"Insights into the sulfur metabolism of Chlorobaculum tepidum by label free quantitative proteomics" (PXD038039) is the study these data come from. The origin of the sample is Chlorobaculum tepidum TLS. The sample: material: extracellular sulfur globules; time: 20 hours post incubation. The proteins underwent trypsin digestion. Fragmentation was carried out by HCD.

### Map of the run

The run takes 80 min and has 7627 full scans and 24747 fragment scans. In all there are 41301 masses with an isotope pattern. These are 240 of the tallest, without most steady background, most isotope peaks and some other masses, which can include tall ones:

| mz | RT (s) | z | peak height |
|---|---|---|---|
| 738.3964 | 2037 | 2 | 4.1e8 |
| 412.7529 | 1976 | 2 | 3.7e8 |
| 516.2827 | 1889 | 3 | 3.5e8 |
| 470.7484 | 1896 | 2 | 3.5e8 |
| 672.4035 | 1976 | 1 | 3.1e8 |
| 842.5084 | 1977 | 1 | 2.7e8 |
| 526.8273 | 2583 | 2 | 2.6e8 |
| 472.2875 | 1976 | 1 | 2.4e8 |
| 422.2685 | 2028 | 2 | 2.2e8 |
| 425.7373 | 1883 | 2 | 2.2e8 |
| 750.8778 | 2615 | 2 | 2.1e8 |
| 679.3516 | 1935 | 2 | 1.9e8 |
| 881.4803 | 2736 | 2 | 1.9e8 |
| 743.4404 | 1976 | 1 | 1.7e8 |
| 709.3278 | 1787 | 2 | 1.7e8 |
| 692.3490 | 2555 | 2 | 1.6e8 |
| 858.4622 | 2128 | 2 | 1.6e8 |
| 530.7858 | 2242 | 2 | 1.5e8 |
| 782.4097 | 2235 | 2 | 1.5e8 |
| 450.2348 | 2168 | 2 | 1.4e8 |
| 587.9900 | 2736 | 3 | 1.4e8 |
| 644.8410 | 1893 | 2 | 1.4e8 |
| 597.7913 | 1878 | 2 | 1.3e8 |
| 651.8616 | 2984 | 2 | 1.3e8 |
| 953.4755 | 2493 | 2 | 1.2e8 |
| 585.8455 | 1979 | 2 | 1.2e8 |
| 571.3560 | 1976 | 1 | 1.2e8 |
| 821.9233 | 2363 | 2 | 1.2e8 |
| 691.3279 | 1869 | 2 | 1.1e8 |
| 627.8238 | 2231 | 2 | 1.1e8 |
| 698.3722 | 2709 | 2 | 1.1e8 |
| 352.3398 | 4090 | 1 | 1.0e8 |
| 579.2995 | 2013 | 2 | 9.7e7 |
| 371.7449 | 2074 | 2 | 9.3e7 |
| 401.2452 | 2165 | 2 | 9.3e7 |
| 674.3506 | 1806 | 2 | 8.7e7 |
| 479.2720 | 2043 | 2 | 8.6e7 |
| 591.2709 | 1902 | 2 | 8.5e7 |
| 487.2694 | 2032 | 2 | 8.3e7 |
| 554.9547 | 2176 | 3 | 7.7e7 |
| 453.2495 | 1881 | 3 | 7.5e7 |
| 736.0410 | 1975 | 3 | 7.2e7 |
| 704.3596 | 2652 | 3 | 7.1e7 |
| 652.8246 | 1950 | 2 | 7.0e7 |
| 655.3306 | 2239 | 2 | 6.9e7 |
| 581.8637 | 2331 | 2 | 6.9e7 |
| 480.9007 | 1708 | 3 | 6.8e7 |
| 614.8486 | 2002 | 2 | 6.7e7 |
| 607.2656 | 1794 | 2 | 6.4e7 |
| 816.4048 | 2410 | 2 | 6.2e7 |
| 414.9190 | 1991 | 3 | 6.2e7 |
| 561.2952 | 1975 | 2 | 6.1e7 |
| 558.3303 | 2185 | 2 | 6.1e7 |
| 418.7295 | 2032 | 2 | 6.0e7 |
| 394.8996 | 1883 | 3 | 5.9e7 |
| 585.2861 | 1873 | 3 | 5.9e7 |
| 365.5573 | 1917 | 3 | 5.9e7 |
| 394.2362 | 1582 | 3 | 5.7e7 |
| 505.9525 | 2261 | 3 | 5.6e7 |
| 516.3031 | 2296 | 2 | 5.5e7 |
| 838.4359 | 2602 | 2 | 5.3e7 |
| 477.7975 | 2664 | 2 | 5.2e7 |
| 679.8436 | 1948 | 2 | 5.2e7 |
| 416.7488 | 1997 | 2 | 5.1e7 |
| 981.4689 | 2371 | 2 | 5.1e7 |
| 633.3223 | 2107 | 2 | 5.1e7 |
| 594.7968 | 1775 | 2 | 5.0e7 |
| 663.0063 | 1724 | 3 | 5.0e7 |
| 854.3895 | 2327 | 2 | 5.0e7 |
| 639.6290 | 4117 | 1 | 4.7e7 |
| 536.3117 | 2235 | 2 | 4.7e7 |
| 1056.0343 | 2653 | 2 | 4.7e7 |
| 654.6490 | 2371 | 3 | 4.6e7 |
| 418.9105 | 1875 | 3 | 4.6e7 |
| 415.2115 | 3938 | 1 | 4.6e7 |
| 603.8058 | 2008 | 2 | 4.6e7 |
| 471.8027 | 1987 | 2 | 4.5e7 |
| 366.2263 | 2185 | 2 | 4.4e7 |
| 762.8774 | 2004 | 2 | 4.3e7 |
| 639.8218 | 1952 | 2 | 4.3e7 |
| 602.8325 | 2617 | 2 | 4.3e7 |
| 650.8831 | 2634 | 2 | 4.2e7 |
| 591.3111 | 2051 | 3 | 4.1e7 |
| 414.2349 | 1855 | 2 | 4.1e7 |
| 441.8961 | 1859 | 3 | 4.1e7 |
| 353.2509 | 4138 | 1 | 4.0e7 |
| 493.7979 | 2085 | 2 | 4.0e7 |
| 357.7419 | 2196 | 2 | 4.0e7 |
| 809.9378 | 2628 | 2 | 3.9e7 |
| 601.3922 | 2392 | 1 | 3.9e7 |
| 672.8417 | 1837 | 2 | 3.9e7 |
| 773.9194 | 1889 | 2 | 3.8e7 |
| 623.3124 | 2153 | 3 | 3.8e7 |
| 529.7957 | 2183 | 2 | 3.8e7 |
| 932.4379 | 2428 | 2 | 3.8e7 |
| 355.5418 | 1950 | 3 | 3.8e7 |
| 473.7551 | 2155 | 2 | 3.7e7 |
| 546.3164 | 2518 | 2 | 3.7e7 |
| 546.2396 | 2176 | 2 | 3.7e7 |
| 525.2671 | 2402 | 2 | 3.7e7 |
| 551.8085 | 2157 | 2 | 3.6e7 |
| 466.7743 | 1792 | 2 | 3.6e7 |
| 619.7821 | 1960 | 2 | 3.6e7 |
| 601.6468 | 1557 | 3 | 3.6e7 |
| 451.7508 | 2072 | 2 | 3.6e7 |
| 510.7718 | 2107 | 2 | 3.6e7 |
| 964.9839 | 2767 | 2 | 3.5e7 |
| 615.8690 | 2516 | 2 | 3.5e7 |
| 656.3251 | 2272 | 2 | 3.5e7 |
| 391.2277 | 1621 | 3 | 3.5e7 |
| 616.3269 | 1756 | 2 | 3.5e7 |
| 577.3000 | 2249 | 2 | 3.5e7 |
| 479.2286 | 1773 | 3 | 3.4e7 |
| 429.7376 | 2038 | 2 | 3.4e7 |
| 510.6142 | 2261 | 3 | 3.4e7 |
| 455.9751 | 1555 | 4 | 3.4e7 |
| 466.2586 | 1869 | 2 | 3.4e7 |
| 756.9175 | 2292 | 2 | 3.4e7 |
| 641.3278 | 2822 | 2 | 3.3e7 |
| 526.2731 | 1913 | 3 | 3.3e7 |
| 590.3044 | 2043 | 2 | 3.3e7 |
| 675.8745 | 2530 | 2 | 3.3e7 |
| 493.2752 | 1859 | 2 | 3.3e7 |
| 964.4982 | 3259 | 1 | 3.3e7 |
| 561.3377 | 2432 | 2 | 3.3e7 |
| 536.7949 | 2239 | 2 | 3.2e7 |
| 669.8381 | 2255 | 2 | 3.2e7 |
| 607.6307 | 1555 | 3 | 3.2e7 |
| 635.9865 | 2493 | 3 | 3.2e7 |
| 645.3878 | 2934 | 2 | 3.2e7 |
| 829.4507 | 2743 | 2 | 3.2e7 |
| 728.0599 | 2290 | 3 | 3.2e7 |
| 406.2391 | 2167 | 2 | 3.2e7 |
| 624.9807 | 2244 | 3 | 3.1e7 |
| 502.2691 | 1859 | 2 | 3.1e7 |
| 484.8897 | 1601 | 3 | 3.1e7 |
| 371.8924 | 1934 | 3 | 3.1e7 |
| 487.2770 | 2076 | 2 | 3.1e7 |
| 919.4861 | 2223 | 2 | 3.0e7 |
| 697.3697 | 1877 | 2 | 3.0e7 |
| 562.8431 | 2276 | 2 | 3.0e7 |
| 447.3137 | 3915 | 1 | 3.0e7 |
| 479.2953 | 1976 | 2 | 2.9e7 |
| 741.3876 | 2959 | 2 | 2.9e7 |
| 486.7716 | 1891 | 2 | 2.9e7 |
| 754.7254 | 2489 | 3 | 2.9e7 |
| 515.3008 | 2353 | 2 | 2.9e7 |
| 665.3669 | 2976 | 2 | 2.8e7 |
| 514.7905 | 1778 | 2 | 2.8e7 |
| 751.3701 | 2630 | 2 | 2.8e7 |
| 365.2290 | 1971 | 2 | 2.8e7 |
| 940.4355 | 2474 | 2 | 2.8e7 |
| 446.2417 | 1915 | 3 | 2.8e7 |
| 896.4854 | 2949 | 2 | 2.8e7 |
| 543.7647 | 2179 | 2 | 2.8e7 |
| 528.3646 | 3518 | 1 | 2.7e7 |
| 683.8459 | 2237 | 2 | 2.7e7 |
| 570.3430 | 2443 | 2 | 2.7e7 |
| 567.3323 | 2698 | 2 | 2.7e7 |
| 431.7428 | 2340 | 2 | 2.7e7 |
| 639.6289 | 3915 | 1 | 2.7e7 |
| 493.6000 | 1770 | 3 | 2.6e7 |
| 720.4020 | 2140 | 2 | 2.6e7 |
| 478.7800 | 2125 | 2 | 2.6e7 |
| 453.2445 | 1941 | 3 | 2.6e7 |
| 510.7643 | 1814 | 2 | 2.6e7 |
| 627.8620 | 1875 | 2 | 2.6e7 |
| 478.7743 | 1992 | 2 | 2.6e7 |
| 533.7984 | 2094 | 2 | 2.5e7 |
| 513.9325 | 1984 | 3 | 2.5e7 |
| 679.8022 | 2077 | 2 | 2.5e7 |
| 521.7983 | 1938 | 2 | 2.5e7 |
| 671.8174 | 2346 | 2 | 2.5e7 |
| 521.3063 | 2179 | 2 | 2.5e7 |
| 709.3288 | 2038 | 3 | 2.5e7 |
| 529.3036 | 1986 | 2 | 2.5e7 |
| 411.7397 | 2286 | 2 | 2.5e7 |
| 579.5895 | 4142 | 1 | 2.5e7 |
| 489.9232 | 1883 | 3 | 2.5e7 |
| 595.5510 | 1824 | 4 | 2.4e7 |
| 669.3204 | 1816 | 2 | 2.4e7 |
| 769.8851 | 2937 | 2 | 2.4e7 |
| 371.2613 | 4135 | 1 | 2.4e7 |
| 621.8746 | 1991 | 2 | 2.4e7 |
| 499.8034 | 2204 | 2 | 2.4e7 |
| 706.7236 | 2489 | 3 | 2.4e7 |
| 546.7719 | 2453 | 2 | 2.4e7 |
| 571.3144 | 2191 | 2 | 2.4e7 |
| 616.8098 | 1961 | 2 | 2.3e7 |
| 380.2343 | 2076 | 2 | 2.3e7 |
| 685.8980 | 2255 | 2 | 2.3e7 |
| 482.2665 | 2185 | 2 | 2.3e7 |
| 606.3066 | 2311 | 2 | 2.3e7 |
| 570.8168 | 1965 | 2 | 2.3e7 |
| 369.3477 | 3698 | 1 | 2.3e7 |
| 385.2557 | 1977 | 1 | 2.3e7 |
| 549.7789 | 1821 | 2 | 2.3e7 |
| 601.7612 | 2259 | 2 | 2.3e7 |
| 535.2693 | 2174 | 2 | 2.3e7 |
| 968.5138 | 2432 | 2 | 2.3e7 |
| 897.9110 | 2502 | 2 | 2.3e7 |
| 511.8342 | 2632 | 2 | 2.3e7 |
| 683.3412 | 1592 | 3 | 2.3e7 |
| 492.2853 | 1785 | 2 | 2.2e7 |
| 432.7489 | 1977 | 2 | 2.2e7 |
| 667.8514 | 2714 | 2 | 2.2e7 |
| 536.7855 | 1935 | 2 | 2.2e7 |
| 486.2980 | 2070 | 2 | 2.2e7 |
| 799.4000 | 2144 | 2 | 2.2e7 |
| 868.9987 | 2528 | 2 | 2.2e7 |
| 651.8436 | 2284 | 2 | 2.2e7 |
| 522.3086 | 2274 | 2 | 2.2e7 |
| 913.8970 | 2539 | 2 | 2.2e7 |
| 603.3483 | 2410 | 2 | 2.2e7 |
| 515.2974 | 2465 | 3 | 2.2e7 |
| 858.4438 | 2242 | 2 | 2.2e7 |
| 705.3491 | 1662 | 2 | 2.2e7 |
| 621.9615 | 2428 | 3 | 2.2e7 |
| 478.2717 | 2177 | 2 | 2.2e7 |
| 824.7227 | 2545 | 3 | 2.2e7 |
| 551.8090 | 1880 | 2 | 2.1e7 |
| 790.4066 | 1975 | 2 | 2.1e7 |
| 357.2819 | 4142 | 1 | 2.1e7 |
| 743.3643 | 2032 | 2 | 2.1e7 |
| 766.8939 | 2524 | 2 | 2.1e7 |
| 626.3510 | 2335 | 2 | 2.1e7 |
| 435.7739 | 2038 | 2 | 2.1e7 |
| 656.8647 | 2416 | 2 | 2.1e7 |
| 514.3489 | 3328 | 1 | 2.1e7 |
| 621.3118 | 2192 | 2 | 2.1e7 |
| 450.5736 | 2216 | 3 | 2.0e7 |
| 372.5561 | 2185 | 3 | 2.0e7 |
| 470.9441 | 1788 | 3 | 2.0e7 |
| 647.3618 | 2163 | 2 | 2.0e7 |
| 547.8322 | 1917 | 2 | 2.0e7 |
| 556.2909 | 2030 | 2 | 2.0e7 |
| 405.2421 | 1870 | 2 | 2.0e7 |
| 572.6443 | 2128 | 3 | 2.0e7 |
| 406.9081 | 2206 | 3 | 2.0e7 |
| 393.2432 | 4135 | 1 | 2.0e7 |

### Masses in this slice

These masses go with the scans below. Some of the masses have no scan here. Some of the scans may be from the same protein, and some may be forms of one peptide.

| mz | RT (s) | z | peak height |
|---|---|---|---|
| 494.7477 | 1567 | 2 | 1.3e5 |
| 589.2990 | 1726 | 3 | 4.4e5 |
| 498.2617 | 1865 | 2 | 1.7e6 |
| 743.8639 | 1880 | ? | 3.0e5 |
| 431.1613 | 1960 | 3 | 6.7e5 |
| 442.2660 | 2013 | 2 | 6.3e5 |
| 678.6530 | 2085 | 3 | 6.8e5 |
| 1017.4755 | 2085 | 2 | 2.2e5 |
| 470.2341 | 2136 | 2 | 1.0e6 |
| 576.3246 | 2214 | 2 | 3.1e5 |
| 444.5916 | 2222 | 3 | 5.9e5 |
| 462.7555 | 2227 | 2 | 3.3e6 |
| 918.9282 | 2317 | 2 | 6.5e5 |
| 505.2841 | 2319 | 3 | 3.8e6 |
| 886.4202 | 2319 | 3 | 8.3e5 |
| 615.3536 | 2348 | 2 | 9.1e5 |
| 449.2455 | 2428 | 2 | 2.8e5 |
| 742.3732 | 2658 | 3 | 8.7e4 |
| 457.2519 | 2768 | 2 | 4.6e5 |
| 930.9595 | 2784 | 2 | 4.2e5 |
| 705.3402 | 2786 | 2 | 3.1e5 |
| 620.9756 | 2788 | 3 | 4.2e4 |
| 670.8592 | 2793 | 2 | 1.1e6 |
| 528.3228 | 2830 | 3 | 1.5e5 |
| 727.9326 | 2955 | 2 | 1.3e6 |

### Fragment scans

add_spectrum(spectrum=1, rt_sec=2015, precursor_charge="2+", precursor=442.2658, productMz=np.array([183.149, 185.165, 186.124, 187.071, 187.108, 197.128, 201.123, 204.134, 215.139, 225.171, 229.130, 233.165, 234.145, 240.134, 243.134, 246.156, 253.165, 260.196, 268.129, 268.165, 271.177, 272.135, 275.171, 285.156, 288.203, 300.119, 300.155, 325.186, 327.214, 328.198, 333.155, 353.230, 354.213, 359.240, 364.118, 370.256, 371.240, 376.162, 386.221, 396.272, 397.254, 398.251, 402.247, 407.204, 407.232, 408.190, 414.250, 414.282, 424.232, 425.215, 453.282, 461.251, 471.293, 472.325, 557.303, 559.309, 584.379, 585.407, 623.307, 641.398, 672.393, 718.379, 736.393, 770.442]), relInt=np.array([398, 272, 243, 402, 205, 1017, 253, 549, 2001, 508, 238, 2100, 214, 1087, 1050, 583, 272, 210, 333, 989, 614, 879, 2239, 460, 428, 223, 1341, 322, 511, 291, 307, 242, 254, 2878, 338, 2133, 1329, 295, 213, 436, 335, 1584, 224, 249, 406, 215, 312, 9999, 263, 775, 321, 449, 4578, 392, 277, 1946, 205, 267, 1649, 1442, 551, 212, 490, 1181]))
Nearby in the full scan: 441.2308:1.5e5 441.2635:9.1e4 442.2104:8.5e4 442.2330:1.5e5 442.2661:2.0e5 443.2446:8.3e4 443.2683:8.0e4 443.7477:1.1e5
Candidate: IEGIPVAGK
Confidence: 99%
Source protein: Penicillin-binding protein 3 (ftsI, Q8KGC8)
Assigned peaks: 186.12 -> y2-H2O+; 187.11 -> y2-NH3+; 204.13 -> y2+; 215.14 -> a2+; 243.13 -> b2+; 268.17 -> int(GIP); 275.17 -> y3+; 300.16 -> b3+; 325.19 -> int(PVAG); 471.29 -> y5+; 584.38 -> y6+; 641.40 -> y7+; 770.44 -> y8+

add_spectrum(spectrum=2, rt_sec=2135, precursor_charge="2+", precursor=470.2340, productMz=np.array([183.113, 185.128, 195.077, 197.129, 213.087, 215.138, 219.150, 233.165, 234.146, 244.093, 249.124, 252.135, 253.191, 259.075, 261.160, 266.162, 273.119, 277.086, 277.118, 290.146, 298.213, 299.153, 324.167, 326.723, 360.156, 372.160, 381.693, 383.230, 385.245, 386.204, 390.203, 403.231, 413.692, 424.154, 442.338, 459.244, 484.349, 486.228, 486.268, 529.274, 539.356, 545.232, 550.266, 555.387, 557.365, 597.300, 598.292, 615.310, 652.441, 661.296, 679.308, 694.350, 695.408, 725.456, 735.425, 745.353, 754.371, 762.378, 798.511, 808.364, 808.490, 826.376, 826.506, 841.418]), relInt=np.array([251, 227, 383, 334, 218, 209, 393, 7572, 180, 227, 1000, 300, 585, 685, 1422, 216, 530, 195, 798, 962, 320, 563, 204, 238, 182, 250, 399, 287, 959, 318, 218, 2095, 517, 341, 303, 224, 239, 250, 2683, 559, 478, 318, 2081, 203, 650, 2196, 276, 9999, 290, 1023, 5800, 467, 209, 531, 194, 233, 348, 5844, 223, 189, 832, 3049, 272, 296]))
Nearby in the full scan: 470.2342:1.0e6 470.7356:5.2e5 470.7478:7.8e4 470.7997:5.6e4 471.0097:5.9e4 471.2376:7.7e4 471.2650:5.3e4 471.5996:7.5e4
Candidate: LFEM[Oxidation]LDR
Confidence: 99%
Source protein: magnesium chelatase (bchH-3, H2VFJ9)
Assigned peaks: 233.17 -> a2+; 249.12 -> int(FE-CO); 259.08 -> int(EM[Oxidation]-H2O); 261.16 -> b2+; 273.12 -> y2-NH3+; 277.09 -> int(EM[Oxidation]); 277.12 -> int(FE); 290.15 -> y2+; 381.69 -> y6-CH4SO++; 386.20 -> y3-NH3+; 390.20 -> b3+; 403.23 -> y3+; 413.69 -> y6++; 424.15 -> int(FEM[Oxidation]); 486.27 -> y4-CH4SO+; 550.27 -> y4+; 615.31 -> y5-CH4SO+; 661.30 -> y5-H2O+; 679.31 -> y5+; 762.38 -> y6-CH4SO+; 808.36 -> y6-H2O+; 826.38 -> y6+

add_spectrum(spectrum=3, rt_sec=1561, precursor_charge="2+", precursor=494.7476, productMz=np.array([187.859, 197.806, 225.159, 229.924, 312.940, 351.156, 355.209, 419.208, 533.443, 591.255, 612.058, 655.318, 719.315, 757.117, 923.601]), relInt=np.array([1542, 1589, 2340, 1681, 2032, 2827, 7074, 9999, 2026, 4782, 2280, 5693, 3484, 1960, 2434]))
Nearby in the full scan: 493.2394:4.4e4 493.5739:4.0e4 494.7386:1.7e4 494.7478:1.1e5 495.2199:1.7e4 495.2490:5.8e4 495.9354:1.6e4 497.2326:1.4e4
Candidate: LGVQGDPM[Oxidation]R
Confidence: 90%
Source protein: magnesium chelatase (bchH-3, H2VFJ9)
Assigned peaks: 351.16 -> y6-H2O++; 355.21 -> y3-CH4SO+; 419.21 -> y3+; 591.26 -> y5+; 655.32 -> y6-CH4SO+; 719.32 -> y6+

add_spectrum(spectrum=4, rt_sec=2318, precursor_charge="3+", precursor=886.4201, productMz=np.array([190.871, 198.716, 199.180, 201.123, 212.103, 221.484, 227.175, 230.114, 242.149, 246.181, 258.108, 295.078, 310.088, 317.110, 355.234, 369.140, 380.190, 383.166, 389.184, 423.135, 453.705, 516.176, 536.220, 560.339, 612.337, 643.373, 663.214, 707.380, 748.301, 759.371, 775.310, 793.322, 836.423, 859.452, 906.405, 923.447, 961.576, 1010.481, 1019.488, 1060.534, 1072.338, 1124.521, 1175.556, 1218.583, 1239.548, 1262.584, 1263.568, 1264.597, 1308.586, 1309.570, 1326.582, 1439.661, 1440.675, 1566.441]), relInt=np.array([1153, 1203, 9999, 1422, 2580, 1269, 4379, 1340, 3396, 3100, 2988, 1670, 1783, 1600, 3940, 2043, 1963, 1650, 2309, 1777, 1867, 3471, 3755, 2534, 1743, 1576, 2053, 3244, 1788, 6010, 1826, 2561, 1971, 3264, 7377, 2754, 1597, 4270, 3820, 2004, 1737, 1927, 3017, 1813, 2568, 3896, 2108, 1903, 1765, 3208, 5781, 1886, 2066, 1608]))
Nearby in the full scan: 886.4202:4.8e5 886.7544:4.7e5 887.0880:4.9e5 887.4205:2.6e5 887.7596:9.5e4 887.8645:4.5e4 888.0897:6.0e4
Candidate: IIQEGAMM[Dioxidation]IQALSDNSSEM[Oxidation]NSLVK
Confidence: 65%
Not ruled out: IIQEGAM[Dioxidation]MIQALSDNSSEM[Oxidation]NSLVK [25%]
Localization is not certain.
Source protein: magnesium chelatase (bchH-3, H2VFJ9)
Assigned peaks (top candidate): 199.18 -> a2+; 201.12 -> int(LS); 227.18 -> b2+; 230.11 -> int(QE-CO); 242.15 -> int(IQ); 246.18 -> y2+; 258.11 -> int(QE); 295.08 -> int(MM[Dioxidation]); 317.11 -> int(SDN); 355.23 -> b3+; 423.14 -> int(GAMM[Dioxidation]); 536.22 -> int(MM[Dioxidation]IQ); 560.34 -> y5+; 612.34 -> b6+; 643.37 -> y6-CH4SO+; 707.38 -> y6+; 836.42 -> y7+; 859.45 -> y8-CH4SO+; 906.41 -> b8+; 923.45 -> y8+; 1010.48 -> y9+; 1019.49 -> b9+; 1124.52 -> y10+; 1175.56 -> y11-CH4SO+; 1218.58 -> b11+; 1239.55 -> y11+; 1262.58 -> y12-CH4SO+; 1263.57 -> y23-H2O++; 1326.58 -> y12+; 1439.66 -> y13+; 1440.68 -> y13+ 13C

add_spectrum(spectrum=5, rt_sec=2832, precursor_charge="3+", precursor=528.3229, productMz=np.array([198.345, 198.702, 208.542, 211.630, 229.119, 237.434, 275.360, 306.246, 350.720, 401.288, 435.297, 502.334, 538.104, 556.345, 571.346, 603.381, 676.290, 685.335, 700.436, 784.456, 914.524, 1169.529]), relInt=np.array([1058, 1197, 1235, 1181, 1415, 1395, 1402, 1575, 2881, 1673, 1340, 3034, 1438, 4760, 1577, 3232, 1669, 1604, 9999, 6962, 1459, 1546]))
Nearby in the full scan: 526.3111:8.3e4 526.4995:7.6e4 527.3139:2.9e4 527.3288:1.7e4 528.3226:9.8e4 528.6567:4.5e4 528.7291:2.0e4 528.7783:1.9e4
Candidate: KATAALLDVPTTLLR
Confidence: 99%
Source protein: magnesium chelatase (bchH-3, H2VFJ9)
Assigned peaks: 229.12 -> int(LD); 350.72 -> y6++; 401.29 -> y3+; 502.33 -> y4+; 556.35 -> b6+; 603.38 -> y5+; 700.44 -> y6+; 784.46 -> b8+; 914.52 -> y8+

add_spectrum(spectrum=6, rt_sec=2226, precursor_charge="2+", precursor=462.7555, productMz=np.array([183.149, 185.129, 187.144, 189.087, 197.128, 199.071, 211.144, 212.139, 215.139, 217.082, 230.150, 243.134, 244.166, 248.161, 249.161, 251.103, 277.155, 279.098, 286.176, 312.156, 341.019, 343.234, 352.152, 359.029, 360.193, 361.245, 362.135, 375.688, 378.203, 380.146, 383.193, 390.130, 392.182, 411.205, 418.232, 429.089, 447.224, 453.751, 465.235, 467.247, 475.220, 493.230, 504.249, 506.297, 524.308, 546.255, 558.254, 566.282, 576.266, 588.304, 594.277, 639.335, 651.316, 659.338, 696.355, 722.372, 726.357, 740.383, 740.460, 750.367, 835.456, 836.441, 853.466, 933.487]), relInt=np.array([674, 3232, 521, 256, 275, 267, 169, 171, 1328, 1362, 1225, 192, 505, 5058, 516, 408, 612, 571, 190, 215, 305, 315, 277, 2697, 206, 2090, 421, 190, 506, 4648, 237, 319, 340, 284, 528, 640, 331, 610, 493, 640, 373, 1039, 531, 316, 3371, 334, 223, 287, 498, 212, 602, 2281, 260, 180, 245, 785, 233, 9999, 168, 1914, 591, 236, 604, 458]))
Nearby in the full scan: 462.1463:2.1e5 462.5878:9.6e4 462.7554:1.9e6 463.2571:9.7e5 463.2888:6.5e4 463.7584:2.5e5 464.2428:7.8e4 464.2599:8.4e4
Candidate: ALTDYLTK
Confidence: 99%
Source protein: CRISPR-associated protein, CT1975 family (CT1975, Q8KB23)
Assigned peaks: 185.13 -> b2+; 187.14 -> int(LT-CO); 189.09 -> int(TD-CO); 197.13 -> int(LT-H2O); 199.07 -> int(TD-H2O); 215.14 -> int(LT); 217.08 -> int(TD); 230.15 -> y2-H2O+; 248.16 -> y2+; 249.16 -> int(YL-CO); 251.10 -> int(DY-CO); 277.16 -> int(YL); 279.10 -> int(DY); 286.18 -> b3+; 343.23 -> y3-H2O+; 360.19 -> int(YLT-H2O); 361.25 -> y3+; 362.14 -> int(TDY-H2O); 378.20 -> int(YLT); 380.15 -> int(TDY); 383.19 -> b4-H2O+; 392.18 -> int(DYL); 418.23 -> y7-H2O++; 453.75 -> precursor-H2O++; 493.23 -> int(LTDY); 506.30 -> y4-H2O+; 524.31 -> y4+; 546.26 -> b5-H2O+; 639.34 -> y5+; 659.34 -> b6-H2O+; 722.37 -> y6-H2O+; 740.38 -> y6+; 835.46 -> y7-H2O+; 836.44 -> y7-NH3+; 853.47 -> y7+

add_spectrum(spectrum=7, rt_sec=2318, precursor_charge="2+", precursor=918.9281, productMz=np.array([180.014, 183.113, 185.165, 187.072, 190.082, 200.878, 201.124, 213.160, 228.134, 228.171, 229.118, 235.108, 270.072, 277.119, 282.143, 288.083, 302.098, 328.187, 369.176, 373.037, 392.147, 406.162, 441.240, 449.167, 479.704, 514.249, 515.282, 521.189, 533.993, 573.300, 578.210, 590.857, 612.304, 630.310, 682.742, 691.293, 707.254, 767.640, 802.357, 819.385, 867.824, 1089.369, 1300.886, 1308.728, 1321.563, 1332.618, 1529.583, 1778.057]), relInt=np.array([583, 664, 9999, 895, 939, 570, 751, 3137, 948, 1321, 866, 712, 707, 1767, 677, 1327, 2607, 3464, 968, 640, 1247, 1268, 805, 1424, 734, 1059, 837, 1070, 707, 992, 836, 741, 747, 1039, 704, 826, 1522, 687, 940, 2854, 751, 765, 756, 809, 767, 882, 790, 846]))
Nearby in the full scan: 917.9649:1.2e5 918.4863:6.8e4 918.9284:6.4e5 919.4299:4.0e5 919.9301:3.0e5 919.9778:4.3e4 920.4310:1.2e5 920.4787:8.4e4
Candidate: VIDADFEEVKADSIDNG
Confidence: 90%
Source protein: DUF1232 domain-containing protein (CT2220, Q8KAE3)
Assigned peaks: 183.11 -> int(SI-H2O); 185.17 -> a2+; 187.07 -> int(DA); 190.08 -> y2+; 201.12 -> int(SI); 213.16 -> b2+; 228.17 -> int(VK); 229.12 -> int(ID); 277.12 -> int(FE); 288.08 -> y3-NH3+; 302.10 -> int(DAD); 328.19 -> b3+; 392.15 -> int(DFE); 406.16 -> int(FEE); 449.17 -> int(DADF); 514.25 -> b5+; 521.19 -> int(DFEE); 691.29 -> y7+; 802.36 -> y8-NH3+; 819.39 -> y8+

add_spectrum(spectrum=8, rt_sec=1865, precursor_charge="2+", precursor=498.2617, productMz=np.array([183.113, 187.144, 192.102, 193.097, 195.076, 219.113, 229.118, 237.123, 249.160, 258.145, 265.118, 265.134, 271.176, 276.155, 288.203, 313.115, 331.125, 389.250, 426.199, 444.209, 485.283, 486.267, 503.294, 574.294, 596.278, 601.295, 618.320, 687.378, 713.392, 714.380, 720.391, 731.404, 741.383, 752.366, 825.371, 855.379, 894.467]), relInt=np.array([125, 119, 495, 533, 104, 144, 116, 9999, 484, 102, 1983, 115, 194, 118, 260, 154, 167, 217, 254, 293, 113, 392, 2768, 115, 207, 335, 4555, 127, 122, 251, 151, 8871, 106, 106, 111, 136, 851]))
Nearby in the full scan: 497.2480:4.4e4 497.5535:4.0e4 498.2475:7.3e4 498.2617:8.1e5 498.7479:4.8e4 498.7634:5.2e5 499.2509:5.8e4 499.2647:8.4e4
Candidate: TYIDNTIR
Confidence: 99%
Source protein: magnesium chelatase (bchH-3, H2VFJ9)
Assigned peaks: 229.12 -> int(ID); 237.12 -> a2+; 265.12 -> b2+; 271.18 -> y2-NH3+; 288.20 -> y2+; 313.12 -> int(DNT-H2O); 331.13 -> int(DNT); 389.25 -> y3+; 444.21 -> int(IDNT); 485.28 -> y4-H2O+; 486.27 -> y4-NH3+; 503.29 -> y4+; 601.30 -> y5-NH3+; 618.32 -> y5+; 713.39 -> y6-H2O+; 714.38 -> y6-NH3+; 731.40 -> y6+; 894.47 -> y7+

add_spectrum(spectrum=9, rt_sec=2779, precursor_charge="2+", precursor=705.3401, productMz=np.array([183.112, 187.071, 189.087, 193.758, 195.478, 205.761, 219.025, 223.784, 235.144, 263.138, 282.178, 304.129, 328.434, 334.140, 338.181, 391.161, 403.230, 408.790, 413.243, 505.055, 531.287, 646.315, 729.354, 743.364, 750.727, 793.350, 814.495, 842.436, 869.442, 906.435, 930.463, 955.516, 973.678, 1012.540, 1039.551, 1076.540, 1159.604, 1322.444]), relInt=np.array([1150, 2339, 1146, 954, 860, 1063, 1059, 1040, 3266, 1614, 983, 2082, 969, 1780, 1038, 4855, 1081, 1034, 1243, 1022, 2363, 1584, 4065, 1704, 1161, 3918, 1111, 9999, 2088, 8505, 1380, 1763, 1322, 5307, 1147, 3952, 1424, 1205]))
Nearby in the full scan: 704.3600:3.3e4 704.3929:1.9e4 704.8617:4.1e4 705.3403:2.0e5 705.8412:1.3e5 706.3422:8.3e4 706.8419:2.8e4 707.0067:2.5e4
Candidate: DAFGILM[Oxidation]DQLDR
Confidence: 99%
Source protein: magnesium chelatase (bchH-3, H2VFJ9)
Assigned peaks: 187.07 -> b2+; 334.14 -> b3+; 391.16 -> b4+; 403.23 -> y3+; 531.29 -> y4+; 646.32 -> y5+; 729.35 -> y6-CH4SO+; 793.35 -> y6+; 842.44 -> y7-CH4SO+; 906.44 -> y7+; 955.52 -> y8-CH4SO+; 1012.54 -> y9-CH4SO+; 1076.54 -> y9+; 1159.60 -> y10-CH4SO+

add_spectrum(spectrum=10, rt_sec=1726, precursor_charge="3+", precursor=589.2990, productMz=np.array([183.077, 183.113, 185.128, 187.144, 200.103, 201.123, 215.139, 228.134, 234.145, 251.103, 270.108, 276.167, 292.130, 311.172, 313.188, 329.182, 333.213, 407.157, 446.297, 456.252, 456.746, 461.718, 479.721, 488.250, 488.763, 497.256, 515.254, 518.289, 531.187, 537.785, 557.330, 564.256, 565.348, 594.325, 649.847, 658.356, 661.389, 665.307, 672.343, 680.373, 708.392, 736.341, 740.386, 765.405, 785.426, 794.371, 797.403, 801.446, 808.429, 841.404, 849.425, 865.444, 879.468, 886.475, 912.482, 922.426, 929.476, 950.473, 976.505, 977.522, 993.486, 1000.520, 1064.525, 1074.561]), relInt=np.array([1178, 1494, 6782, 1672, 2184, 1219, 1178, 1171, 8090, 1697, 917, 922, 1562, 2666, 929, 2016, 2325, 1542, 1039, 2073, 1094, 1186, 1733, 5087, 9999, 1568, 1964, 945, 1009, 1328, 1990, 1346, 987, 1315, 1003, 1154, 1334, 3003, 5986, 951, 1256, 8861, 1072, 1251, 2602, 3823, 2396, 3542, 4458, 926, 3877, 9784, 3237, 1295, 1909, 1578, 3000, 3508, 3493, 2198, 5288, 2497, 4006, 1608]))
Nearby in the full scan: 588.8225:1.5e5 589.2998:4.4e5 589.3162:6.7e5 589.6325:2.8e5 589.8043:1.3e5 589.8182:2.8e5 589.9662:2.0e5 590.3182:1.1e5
Candidate: ATDYQIM[Oxidation]QNKPEAIK
Confidence: 85%
Not ruled out: something unlisted [15%]
Source protein: magnesium chelatase (bchH-3, H2VFJ9)
Assigned peaks: 270.11 -> b3-H2O+; 537.79 -> y9++; 557.33 -> y5+; 594.33 -> y10++; 649.85 -> y11-NH3++; 658.36 -> y11++; 765.41 -> y13-CH4SO++; 797.40 -> y13++; 1074.56 -> y9+
Probably co-isolated: GAVTIATNM[Oxidation]AGR [z=2] - 228.13 -> b3+; 329.18 -> b4+; 564.26 -> y5+; 665.31 -> y6+; 736.34 -> y7+; 849.43 -> y8+; 950.47 -> y9+

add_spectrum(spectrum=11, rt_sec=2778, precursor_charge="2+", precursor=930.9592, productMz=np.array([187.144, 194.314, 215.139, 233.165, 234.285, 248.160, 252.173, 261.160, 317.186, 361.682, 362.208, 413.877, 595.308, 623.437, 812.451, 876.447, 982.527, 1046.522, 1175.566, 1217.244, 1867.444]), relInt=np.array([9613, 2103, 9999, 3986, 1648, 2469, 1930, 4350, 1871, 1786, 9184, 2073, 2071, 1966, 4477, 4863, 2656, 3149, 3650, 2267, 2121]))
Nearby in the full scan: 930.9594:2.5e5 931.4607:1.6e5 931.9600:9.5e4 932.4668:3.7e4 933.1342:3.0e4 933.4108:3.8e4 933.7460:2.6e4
Candidate: TIFIFESM[Oxidation]PEAM[Oxidation]ALTK
Confidence: 90%
Source protein: magnesium chelatase (bchH-3, H2VFJ9)
Assigned peaks: 187.14 -> a2+; 215.14 -> b2+; 233.17 -> int(IF-CO); 248.16 -> y2+; 261.16 -> int(IF); 362.21 -> b3+; 812.45 -> y8-CH4SO+; 876.45 -> y8+; 1046.52 -> y10-CH4SO+; 1175.57 -> y11-CH4SO+

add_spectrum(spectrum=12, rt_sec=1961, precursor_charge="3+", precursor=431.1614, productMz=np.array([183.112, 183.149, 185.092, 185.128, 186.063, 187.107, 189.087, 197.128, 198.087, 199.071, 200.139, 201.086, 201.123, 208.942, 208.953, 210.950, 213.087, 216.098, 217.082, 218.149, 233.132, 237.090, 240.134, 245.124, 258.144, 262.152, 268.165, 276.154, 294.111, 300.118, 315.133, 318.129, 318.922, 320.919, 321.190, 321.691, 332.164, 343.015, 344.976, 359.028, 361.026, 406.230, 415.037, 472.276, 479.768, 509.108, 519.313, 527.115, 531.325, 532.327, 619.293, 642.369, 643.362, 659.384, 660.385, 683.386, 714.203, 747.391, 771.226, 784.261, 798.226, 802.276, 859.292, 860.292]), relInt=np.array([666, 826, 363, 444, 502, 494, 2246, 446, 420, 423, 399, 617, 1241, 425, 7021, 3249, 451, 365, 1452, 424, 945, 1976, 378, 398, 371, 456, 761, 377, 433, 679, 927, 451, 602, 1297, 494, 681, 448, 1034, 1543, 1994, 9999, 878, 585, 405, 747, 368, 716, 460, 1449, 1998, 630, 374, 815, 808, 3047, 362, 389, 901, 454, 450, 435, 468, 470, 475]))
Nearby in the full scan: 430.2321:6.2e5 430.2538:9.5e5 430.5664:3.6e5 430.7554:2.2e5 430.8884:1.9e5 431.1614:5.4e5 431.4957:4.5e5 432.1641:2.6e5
Candidate: no reliable match

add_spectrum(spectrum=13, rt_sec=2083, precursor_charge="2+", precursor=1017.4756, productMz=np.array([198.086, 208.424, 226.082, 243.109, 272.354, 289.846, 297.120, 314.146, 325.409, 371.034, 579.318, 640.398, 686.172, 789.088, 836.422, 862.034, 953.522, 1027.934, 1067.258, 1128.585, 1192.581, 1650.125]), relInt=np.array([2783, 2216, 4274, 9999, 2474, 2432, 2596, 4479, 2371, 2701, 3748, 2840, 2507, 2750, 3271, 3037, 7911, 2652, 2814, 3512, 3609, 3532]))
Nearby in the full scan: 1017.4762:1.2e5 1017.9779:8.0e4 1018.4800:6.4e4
Candidate: NQAQGEDVEQVQEAIM[Oxidation]TK
Confidence: 90%
Source protein: magnesium chelatase (bchH-3, H2VFJ9)
Assigned peaks: 226.08 -> b2-NH3+; 243.11 -> b2+; 297.12 -> b3-NH3+; 314.15 -> b3+; 579.32 -> y5+; 836.42 -> y7+; 1128.59 -> y10-CH4SO+; 1192.58 -> y10+

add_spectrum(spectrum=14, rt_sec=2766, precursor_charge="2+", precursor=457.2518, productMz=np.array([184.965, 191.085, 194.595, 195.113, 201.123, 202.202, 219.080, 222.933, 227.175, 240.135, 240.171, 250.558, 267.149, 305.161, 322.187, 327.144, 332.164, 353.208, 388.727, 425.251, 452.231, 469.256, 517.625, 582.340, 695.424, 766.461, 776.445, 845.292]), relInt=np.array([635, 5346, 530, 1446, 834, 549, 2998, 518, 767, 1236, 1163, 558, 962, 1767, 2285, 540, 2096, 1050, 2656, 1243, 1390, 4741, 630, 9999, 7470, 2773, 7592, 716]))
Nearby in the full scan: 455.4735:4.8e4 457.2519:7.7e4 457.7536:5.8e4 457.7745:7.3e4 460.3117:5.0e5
Candidate: M[Oxidation]ALLFFR
Confidence: 99%
Source protein: magnesium chelatase (bchH-3, H2VFJ9)
Assigned peaks: 191.09 -> a2+; 219.08 -> b2+; 227.18 -> int(LL); 305.16 -> y2-NH3+; 322.19 -> y2+; 332.16 -> b3+; 425.25 -> precursor-CH4SO++; 452.23 -> y3-NH3+; 469.26 -> y3+; 582.34 -> y4+; 695.42 -> y5+; 766.46 -> y6+

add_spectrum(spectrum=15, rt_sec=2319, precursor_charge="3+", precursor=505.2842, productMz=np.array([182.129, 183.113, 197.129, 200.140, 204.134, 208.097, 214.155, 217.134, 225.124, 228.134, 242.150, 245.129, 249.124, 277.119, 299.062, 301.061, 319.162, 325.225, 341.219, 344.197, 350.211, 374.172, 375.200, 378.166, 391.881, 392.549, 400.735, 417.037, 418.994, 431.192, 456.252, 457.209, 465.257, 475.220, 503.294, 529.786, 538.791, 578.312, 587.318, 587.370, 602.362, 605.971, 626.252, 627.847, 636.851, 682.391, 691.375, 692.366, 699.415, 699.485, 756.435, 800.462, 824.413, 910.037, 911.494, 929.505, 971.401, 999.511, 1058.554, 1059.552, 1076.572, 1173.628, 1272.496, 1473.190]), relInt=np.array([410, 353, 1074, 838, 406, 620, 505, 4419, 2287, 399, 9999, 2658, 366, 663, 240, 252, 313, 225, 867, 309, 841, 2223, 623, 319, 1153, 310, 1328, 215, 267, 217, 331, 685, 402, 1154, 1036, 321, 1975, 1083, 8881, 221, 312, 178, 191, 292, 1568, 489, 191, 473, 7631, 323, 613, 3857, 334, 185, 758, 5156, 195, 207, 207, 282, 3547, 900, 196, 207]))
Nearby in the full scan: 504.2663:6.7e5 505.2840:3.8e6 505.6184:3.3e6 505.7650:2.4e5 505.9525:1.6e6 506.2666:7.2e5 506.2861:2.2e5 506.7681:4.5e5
Candidate: LQVPFETPVKAER
Confidence: 99%
Source protein: CRISPR-associated protein, CT1975 family (CT1975, Q8KB23)
Assigned peaks: 197.13 -> int(VP); 200.14 -> int(KA); 214.16 -> a2+; 217.13 -> int(PF-CO); 225.12 -> b2-NH3+; 228.13 -> int(QV); 242.15 -> b2+; 245.13 -> int(PF); 249.12 -> int(FE-CO); 277.12 -> int(FE); 325.23 -> int(PVK); 341.22 -> b3+; 344.20 -> int(VPF); 350.21 -> y6++; 374.17 -> int(PFE); 375.20 -> y3+; 378.17 -> int(FET); 391.88 -> y10+++; 400.74 -> y7++; 456.25 -> y8-H2O++; 465.26 -> y8++; 475.22 -> int(PFET); 503.29 -> y4+; 529.79 -> y9-H2O++; 538.79 -> y9++; 578.31 -> y10-H2O++; 587.32 -> y10++; 602.36 -> y5+; 627.85 -> y11-H2O++; 636.85 -> y11++; 682.39 -> y6-NH3+; 692.37 -> y12-NH3++; 699.42 -> y6+; 800.46 -> y7+; 911.49 -> y8-H2O+; 929.51 -> y8+; 1058.55 -> y9-H2O+; 1059.55 -> y9-NH3+; 1076.57 -> y9+; 1173.63 -> y10+

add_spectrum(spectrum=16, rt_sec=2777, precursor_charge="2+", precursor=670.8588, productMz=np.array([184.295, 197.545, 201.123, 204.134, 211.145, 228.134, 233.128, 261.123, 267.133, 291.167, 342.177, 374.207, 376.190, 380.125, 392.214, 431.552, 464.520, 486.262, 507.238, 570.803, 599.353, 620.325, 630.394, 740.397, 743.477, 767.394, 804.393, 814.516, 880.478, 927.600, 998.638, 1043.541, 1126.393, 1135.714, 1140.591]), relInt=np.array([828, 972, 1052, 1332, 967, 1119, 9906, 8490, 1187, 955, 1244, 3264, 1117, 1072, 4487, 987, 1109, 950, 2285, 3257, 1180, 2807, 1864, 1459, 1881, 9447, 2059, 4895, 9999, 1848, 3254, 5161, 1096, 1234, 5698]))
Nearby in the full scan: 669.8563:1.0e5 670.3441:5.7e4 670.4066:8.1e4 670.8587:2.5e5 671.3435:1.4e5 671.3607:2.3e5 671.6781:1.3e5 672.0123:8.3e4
Candidate: SLPYIFIDTSGK
Confidence: 99%
Source protein: magnesium chelatase (bchH-3, H2VFJ9)
Assigned peaks: 201.12 -> b2+; 204.13 -> y2+; 211.15 -> int(LP); 233.13 -> int(PY-CO); 261.12 -> int(PY); 291.17 -> y3+; 374.21 -> y4-H2O+; 376.19 -> int(FID); 392.21 -> y4+; 507.24 -> y5+; 570.80 -> y10++; 620.33 -> y6+; 767.39 -> y7+; 880.48 -> y8+; 1043.54 -> y9+; 1140.59 -> y10+

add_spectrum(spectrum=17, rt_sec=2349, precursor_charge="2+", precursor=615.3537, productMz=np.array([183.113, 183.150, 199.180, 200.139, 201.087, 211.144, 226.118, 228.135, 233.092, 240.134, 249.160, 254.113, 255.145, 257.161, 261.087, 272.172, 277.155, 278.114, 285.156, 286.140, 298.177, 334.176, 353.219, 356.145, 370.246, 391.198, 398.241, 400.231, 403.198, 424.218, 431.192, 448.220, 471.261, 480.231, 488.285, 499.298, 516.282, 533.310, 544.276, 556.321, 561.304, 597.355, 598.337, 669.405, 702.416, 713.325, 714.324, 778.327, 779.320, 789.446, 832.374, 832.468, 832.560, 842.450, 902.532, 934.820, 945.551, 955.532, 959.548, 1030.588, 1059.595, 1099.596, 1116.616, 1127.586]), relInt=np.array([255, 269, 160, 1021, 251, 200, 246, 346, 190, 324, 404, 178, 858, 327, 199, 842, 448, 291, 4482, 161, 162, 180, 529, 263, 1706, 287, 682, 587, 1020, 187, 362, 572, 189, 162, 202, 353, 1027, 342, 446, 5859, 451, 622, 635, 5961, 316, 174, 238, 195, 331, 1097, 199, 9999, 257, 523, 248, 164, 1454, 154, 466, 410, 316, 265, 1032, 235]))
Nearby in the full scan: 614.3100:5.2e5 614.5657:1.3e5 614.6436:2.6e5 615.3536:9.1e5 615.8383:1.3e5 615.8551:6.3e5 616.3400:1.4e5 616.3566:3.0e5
Candidate: LGNIYIGVQPR
Confidence: 99%
Source protein: magnesium chelatase (bchH-3, H2VFJ9)
Assigned peaks: 200.14 -> int(NI-CO); 226.12 -> int(QP); 228.14 -> int(NI); 249.16 -> int(IY-CO); 255.15 -> y2-NH3+; 257.16 -> a3+; 272.17 -> y2+; 277.16 -> int(IY); 285.16 -> b3+; 334.18 -> int(YIG); 370.25 -> a4+; 391.20 -> int(NIY); 398.24 -> b4+; 400.23 -> y3+; 448.22 -> int(GNIY); 499.30 -> y4+; 533.31 -> a5+; 544.28 -> b5-NH3+; 556.32 -> y5+; 561.30 -> b5+; 669.41 -> y6+; 832.47 -> y7+; 945.55 -> y8+; 1059.60 -> y9+; 1099.60 -> y10-NH3+; 1116.62 -> y10+
Probably co-isolated: EAAGLSTEALLR [z=2] - 201.09 -> b2+; 702.42 -> y6+; 789.45 -> y7+; 902.53 -> y8+; 959.55 -> y9+; 1030.59 -> y10+

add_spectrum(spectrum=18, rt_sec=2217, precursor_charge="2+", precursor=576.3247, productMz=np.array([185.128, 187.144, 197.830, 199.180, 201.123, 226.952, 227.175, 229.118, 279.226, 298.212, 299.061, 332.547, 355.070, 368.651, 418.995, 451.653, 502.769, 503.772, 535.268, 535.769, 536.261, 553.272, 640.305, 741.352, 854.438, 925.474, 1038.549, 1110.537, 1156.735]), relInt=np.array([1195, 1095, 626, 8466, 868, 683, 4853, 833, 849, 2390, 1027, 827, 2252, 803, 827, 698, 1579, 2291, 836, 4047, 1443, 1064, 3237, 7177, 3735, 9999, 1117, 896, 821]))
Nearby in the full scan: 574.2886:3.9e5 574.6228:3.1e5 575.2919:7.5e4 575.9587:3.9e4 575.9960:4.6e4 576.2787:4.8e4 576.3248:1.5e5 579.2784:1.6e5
Candidate: LIALTSGYSAR
Confidence: 99%
Source protein: Glycosyl transferase (CT0919, Q8KDX5)
Assigned peaks: 185.13 -> int(IA); 199.18 -> a2+; 227.18 -> b2+; 298.21 -> b3+; 553.27 -> y5+; 640.31 -> y6+; 741.35 -> y7+; 854.44 -> y8+; 925.47 -> y9+; 1038.55 -> y10+

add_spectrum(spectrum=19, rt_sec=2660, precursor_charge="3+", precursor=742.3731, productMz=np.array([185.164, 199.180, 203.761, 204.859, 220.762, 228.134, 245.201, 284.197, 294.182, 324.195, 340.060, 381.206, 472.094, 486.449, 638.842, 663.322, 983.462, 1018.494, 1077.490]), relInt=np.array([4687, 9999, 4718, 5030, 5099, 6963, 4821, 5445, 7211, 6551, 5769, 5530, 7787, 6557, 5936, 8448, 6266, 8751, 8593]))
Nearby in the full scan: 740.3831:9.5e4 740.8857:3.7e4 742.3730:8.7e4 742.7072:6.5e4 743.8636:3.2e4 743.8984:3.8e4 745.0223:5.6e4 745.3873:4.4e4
Candidate: no confident match

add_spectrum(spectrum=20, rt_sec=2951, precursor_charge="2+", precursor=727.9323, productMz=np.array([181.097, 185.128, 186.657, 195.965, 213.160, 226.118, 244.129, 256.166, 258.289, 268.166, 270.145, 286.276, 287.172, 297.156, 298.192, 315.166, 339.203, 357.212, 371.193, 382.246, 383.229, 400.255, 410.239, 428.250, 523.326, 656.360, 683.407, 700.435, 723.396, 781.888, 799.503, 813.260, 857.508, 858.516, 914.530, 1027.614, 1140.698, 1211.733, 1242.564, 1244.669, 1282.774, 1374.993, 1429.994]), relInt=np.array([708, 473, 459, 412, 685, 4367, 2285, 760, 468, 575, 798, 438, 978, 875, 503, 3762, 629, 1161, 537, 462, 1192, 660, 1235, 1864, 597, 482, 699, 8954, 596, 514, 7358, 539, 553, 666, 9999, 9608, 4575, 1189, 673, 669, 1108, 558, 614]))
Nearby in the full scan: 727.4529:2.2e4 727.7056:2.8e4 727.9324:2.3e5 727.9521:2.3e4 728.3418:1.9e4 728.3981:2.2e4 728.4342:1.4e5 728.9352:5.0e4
Against scan 5, the neutral mass is about 128.10 Da lighter. Recurring here: that scan's y6+ and y8+. Shifted by that mass: scan 5's b6+ to 428.25 (b5+ here), b8+ to 656.36 (b7+ here).
Candidate: ATAALLDVPTTLLR
Confidence: 99%
Source protein: magnesium chelatase (bchH-3, H2VFJ9)
Assigned peaks: 185.13 -> int(AL); 226.12 -> b3-H2O+; 244.13 -> b3+; 256.17 -> int(AAL); 287.17 -> a4+; 297.16 -> b4-H2O+; 315.17 -> b4+; 357.21 -> int(TAAL); 400.26 -> y7++; 410.24 -> b5-H2O+; 428.25 -> b5+; 523.33 -> b6-H2O+; 656.36 -> b7+; 683.41 -> y6-NH3+; 700.44 -> y6+; 799.50 -> y7+; 914.53 -> y8+; 1027.61 -> y9+; 1140.70 -> y10+; 1211.73 -> y11+; 1282.77 -> y12+

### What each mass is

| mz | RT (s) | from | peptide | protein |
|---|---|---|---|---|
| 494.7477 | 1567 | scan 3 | LGVQGDPM[Oxidation]R | bchH-3 |
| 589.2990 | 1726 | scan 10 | ATDYQIM[Oxidation]QNKPEAIK | bchH-3 |
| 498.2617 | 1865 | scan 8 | TYIDNTIR | bchH-3 |
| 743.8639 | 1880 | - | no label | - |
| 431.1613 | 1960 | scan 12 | no label | - |
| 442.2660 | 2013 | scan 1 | IEGIPVAGK | ftsI |
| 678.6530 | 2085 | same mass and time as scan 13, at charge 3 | NQAQGEDVEQVQEAIM[Oxidation]TK | bchH-3 |
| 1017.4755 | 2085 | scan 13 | NQAQGEDVEQVQEAIM[Oxidation]TK | bchH-3 |
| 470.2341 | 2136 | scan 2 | LFEM[Oxidation]LDR | bchH-3 |
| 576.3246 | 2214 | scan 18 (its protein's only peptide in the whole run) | LIALTSGYSAR | Glycosyl transferase (Q8KDX5) (rests on one peptide) |
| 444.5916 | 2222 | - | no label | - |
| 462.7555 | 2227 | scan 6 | ALTDYLTK | CRISPR-associated protein, CT1975 family (Q8KB23) |
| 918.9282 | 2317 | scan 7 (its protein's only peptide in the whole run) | VIDADFEEVKADSIDNG | DUF1232 domain-containing protein (Q8KAE3) (rests on one peptide) |
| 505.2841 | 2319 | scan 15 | LQVPFETPVKAER | CRISPR-associated protein, CT1975 family (Q8KB23) |
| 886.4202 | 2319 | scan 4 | IIQEGAMM[Dioxidation]IQALSDNSSEM[Oxidation]NSLVK (site uncertain) | bchH-3 |
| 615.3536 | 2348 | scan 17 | LGNIYIGVQPR | bchH-3 |
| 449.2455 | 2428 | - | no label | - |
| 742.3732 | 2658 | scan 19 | no label | - |
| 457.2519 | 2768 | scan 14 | M[Oxidation]ALLFFR | bchH-3 |
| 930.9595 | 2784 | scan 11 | TIFIFESM[Oxidation]PEAM[Oxidation]ALTK | bchH-3 |
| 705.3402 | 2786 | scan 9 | DAFGILM[Oxidation]DQLDR | bchH-3 |
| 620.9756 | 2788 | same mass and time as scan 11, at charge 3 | TIFIFESM[Oxidation]PEAM[Oxidation]ALTK | bchH-3 |
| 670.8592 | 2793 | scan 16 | SLPYIFIDTSGK | bchH-3 |
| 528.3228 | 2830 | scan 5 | KATAALLDVPTTLLR | bchH-3 |
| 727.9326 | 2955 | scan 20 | ATAALLDVPTTLLR | bchH-3 |

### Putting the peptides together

- Scans 2, 3, 4, 5, 8, 9, 10, 11, 13, 14, 16, 17 and 20: 13 peptides of magnesium chelatase (bchH-3, H2VFJ9). These scans cover residues 85-100, 236-242, 250-257, 422-436, 458-479, 523-542, 659-676, 746-757, 827-850 and 983-994 of its 1271 residues.
- Scans 6 and 15: 2 peptides of CRISPR-associated protein, CT1975 family (CT1975, Q8KB23). These scans cover residues 277-289 and 300-307 of its 348 residues.